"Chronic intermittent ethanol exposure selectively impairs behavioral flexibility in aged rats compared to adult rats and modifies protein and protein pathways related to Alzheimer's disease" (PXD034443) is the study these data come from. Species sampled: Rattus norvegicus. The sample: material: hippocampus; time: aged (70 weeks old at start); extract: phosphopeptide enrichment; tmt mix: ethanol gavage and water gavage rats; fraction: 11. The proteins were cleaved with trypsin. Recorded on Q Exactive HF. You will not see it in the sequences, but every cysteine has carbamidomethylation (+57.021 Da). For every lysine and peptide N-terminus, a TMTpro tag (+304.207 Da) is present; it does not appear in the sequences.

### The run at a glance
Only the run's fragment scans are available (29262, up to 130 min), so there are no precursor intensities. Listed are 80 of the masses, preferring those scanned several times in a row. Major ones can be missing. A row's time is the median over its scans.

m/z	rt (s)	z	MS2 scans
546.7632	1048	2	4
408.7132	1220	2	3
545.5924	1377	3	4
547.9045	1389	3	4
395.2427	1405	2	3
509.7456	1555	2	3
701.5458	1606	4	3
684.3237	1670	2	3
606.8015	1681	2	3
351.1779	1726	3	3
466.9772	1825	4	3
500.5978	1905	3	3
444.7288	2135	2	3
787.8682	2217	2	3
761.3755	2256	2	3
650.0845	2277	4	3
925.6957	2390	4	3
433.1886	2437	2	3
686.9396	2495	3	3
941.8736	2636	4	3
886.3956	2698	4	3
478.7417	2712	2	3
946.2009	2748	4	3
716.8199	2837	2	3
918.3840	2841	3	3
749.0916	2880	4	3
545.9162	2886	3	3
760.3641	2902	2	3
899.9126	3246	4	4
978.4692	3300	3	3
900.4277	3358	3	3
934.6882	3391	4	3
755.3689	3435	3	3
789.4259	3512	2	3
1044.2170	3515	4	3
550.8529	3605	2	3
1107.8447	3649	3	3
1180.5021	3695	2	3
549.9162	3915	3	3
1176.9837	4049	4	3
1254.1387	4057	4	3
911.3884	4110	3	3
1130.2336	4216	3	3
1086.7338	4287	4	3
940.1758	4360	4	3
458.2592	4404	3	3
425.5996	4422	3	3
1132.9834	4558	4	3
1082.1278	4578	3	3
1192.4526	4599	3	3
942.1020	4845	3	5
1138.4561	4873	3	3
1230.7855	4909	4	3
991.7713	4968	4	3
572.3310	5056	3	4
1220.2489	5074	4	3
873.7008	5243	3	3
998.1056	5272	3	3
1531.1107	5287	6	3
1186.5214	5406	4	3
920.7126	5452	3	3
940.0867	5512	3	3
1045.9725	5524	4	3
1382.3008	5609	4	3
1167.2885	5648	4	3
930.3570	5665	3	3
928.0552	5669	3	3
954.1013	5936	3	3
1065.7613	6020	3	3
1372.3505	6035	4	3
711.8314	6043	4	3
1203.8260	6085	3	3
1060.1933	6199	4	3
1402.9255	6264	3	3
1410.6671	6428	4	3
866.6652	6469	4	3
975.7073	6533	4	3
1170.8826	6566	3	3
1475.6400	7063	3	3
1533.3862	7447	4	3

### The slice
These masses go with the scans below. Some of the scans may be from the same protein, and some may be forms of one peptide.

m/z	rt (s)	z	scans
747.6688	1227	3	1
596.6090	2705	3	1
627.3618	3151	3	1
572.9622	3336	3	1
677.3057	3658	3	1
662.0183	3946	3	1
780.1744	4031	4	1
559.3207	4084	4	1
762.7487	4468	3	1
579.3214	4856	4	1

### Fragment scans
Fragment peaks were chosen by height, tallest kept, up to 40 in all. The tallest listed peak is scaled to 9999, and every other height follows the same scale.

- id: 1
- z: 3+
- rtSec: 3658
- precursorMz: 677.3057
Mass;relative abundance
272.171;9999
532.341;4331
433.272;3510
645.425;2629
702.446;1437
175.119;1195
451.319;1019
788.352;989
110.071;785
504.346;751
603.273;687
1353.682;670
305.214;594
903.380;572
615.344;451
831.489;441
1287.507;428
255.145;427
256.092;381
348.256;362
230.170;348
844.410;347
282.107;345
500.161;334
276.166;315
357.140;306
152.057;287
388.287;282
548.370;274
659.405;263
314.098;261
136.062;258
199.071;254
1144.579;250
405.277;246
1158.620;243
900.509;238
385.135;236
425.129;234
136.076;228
Sequence: QVLGES[Phospho]EDGQTDDPR
P(correct): 99%
Peak assignments:
175.119: y1
255.145: y2-NH3
272.171: y2
305.214: whole tag
405.277: a1
433.272: b1
504.346: a2
532.341: b2
603.273: y5
645.425: b3
702.446: b4
788.352: y7
831.489: b5
900.509: b6-H3PO4
903.380: y8
1144.579: b8-H3PO4
1287.507: y12-H3PO4

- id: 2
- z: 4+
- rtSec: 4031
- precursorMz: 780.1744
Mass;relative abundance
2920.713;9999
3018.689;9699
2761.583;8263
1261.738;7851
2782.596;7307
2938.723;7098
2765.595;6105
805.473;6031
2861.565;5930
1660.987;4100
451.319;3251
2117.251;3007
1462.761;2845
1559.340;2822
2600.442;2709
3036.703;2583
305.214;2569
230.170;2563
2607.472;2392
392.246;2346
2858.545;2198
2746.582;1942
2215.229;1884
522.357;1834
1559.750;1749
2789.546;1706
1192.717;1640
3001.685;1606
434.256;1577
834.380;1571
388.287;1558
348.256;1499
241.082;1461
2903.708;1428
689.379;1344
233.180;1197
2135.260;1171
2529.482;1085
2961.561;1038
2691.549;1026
Sequence: SPAEAKS[Phospho]PASVKS[Phospho]PGEAK
P(correct): 80%
Runners-up: SPAEAKS[Phospho]PAS[Phospho]VKSPGEAK, probability 5%
The peaks do not settle the modification site.
Peak assignments, assuming the first:
305.214: whole tag
392.246: b1
451.319: y1
522.357: y2
689.379: b4
805.473: y5
1192.717: b6
1261.738: b7-H3PO4
1559.340: parent++
1660.987: y11-H3PO4
2215.229: b13-H3PO4

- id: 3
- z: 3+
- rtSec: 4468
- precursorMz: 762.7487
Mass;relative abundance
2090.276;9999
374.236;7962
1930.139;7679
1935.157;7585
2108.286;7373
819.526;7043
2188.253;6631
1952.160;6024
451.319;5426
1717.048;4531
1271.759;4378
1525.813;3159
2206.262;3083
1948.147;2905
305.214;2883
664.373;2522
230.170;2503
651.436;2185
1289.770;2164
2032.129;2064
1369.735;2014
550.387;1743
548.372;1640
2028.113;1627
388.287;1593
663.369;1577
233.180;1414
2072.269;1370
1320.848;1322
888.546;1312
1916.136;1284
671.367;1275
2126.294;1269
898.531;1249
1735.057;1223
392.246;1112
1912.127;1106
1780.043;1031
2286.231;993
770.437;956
Sequence: S[Phospho]PAEVKS[Phospho]PATVK
P(correct): 99%
Peak assignments:
305.214: whole tag
451.319: y1
550.387: y2
651.436: y3
671.367: b4-H3PO4
770.437: b5-H3PO4
819.526: y5
888.546: y6-H3PO4
1320.848: y7-H3PO4
1369.735: b7-H3PO4
1717.048: y11-H3PO4
2286.231: parent

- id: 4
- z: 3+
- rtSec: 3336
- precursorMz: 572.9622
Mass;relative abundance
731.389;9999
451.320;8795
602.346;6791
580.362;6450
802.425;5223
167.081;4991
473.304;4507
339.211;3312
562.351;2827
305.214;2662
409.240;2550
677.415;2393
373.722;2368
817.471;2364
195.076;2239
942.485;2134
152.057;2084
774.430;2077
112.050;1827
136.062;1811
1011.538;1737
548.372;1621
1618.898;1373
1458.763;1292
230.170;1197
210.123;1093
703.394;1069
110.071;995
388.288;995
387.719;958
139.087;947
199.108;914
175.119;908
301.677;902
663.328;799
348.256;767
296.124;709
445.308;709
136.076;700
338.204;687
Sequence: PAEEAAS[Phospho]PEK
P(correct): 99%
Peak assignments:
305.214: whole tag
339.211: y3++
373.722: y4-H3PO4++
409.240: y5-H3PO4++
445.308: a2
451.320: y1
473.304: b2
562.351: y2-H2O
580.362: y2
602.346: b3
677.415: y3
703.394: a4
731.389: b4
774.430: a5
802.425: b5
817.471: y5-H3PO4
942.485: b7-H3PO4

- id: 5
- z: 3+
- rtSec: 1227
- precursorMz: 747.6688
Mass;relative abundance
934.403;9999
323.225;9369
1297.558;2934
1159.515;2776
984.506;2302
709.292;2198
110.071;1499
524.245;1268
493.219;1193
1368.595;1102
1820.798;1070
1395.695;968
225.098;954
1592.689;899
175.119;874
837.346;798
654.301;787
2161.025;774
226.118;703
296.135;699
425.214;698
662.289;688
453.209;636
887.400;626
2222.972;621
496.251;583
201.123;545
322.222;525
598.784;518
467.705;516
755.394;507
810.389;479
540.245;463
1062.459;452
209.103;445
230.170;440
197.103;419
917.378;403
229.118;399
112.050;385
Sequence: VESHASS[Phospho]PQPQSEGTCR
P(correct): 70%
Runners-up: VESHAS[Phospho]SPQPQSEGTCR, probability 15%; VES[Phospho]HASSPQPQSEGTCR, probability 5%
The peaks do not settle the modification site.
Peak assignments, assuming the first:
110.071: Imm-H
175.119: y1
197.103: int(SH-CO)
209.103: int(HA)
225.098: int(SH)
226.118: int(PQ)
296.135: int(SHA)
467.705: y8++
493.219: y4
654.301: b9++
709.292: y6
837.346: y7
917.378: y8-NH3
934.403: y8
984.506: b7-H3PO4
1062.459: y9
1159.515: y10

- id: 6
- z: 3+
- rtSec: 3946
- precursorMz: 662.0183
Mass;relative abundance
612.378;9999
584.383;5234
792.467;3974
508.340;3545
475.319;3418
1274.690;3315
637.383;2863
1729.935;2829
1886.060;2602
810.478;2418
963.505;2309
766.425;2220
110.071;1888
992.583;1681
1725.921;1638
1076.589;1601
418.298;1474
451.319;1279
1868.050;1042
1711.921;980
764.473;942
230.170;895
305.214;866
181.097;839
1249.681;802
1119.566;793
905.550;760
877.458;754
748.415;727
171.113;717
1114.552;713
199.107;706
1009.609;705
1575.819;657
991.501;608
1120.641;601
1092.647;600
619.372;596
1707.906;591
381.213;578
Sequence: LGHPTLS[Phospho]QEEGK
P(correct): 99%
Peak assignments:
110.071: Imm-H
171.113: int(PT-CO)
181.097: int(PT-H2O)
199.107: int(PT)
305.214: whole tag
418.298: b1
451.319: y1
475.319: b2
508.340: y2
584.383: a3
612.378: b3
619.372: y3-H2O
637.383: y3
748.415: y4-H2O
766.425: y4
792.467: b5-H2O
810.478: b5
877.458: y5-NH3
905.550: b6-H2O
963.505: y6-H3PO4
992.583: b7-H3PO4
1076.589: y7-H3PO4
1120.641: b8-H3PO4
1249.681: b9-H3PO4
1274.690: y9-H3PO4

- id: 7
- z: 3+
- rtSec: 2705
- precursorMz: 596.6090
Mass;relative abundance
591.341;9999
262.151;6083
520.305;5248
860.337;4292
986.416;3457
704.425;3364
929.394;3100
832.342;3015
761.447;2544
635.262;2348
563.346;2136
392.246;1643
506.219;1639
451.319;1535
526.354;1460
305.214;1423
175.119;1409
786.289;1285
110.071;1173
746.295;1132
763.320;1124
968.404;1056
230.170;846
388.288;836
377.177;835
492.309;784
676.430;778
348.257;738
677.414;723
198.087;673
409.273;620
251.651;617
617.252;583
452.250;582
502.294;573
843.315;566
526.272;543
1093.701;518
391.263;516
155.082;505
Sequence: SQALGPS[Phospho]QEEDSR
P(correct): 99%
Peak assignments:
155.082: int(GP)
175.119: y1
262.151: y2
305.214: whole tag
377.177: y3
392.246: b1
492.309: a2
502.294: b2-H2O
506.219: y4
520.305: b2
563.346: a3
591.341: b3
617.252: y5-H2O
635.262: y5
676.430: a4
704.425: b4
746.295: y6-NH3
761.447: b5
763.320: y6
832.342: y7-H3PO4
929.394: y8-H3PO4
986.416: y9-H3PO4

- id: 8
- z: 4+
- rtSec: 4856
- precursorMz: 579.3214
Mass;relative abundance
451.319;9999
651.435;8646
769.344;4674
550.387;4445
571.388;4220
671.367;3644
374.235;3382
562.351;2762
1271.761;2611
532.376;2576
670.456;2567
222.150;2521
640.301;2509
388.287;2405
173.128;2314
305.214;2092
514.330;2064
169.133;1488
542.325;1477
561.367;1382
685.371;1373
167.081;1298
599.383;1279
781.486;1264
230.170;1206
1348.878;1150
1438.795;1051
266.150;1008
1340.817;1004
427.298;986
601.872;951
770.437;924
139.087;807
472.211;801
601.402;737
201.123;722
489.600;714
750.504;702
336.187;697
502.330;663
Sequence: S[Phospho]PAEVKS[Phospho]PVTVK
P(correct): 99%
Peak assignments:
173.128: int(VT-CO)
201.123: int(VT)
305.214: whole tag
451.319: y1
472.211: b1
532.376: y2-H2O
542.325: b3-H3PO4
550.387: y2
601.872: b6-H3PO4++
640.301: b3
651.435: y3
671.367: b4-H3PO4
685.371: b7-H3PO4++
750.504: y4
769.344: b4
770.437: b5-H3PO4
1348.878: y7-H3PO4

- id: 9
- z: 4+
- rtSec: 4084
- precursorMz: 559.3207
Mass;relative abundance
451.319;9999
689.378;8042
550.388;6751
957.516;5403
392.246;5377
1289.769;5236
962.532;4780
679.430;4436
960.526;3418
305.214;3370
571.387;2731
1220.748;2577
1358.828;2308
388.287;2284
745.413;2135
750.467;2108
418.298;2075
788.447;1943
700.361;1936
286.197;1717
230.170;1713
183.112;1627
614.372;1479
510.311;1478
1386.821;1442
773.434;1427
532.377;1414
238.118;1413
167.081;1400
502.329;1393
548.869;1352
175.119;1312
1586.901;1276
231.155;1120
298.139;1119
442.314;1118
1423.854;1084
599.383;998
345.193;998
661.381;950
Sequence: SPAEVKS[Phospho]PAEVK
P(correct): 99%
Peak assignments:
298.139: int(PAE)
305.214: whole tag
392.246: b1
451.319: y1
532.377: y2-H2O
550.388: y2
661.381: a4
679.430: y3
689.378: b4
750.467: y4
788.447: b5
1220.748: b6
1289.769: b7-H3PO4
1386.821: b8-H3PO4
1586.901: b10-H3PO4

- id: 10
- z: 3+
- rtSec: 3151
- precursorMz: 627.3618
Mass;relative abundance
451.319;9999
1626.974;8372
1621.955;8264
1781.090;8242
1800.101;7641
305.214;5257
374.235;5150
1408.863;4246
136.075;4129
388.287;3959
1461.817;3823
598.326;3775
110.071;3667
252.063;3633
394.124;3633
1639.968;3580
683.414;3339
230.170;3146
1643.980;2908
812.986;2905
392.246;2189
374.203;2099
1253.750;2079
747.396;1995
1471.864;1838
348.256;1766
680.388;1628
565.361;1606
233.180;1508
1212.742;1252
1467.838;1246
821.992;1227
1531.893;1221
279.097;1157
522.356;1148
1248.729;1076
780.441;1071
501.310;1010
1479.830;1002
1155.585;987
Sequence: S[Phospho]PVKEEAK
P(correct): 90%
Peak assignments:
305.214: whole tag
451.319: y1
522.356: y2
780.441: y4
1212.742: y5
1408.863: y7

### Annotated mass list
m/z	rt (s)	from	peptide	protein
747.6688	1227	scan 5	VESHASS[Phospho]PQPQSEGTCR (site uncertain)	Jcad
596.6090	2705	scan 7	SQALGPS[Phospho]QEEDSR	Jcad
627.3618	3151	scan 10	S[Phospho]PVKEEAK	Nefh
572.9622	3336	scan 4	PAEEAAS[Phospho]PEK	Nefh
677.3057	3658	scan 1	QVLGES[Phospho]EDGQTDDPR	Jcad
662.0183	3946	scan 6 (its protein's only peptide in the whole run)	LGHPTLS[Phospho]QEEGK	Ppfia4 (rests on one peptide)
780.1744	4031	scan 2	SPAEAKS[Phospho]PASVKS[Phospho]PGEAK (site uncertain)	Nefh
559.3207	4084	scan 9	SPAEVKS[Phospho]PAEVK	Nefh
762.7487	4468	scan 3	S[Phospho]PAEVKS[Phospho]PATVK	Nefh
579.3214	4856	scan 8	S[Phospho]PAEVKS[Phospho]PVTVK	Nefh

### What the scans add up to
- Scans 1, 5 and 7: 3 peptides of RCG45278, isoform CRA_a (Jcad, A6K9F8). These scans cover residues 547-563, 659-673 and 924-936 of its 1331 residues.
- Scans 2, 3, 4, 8, 9 and 10: 6 peptides of Neurofilament heavy polypeptide (Nefh, P16884). These scans cover residues 495-504, 508-515, 534-545, 582-593, 618-635 and 660-671 of its 1072 residues.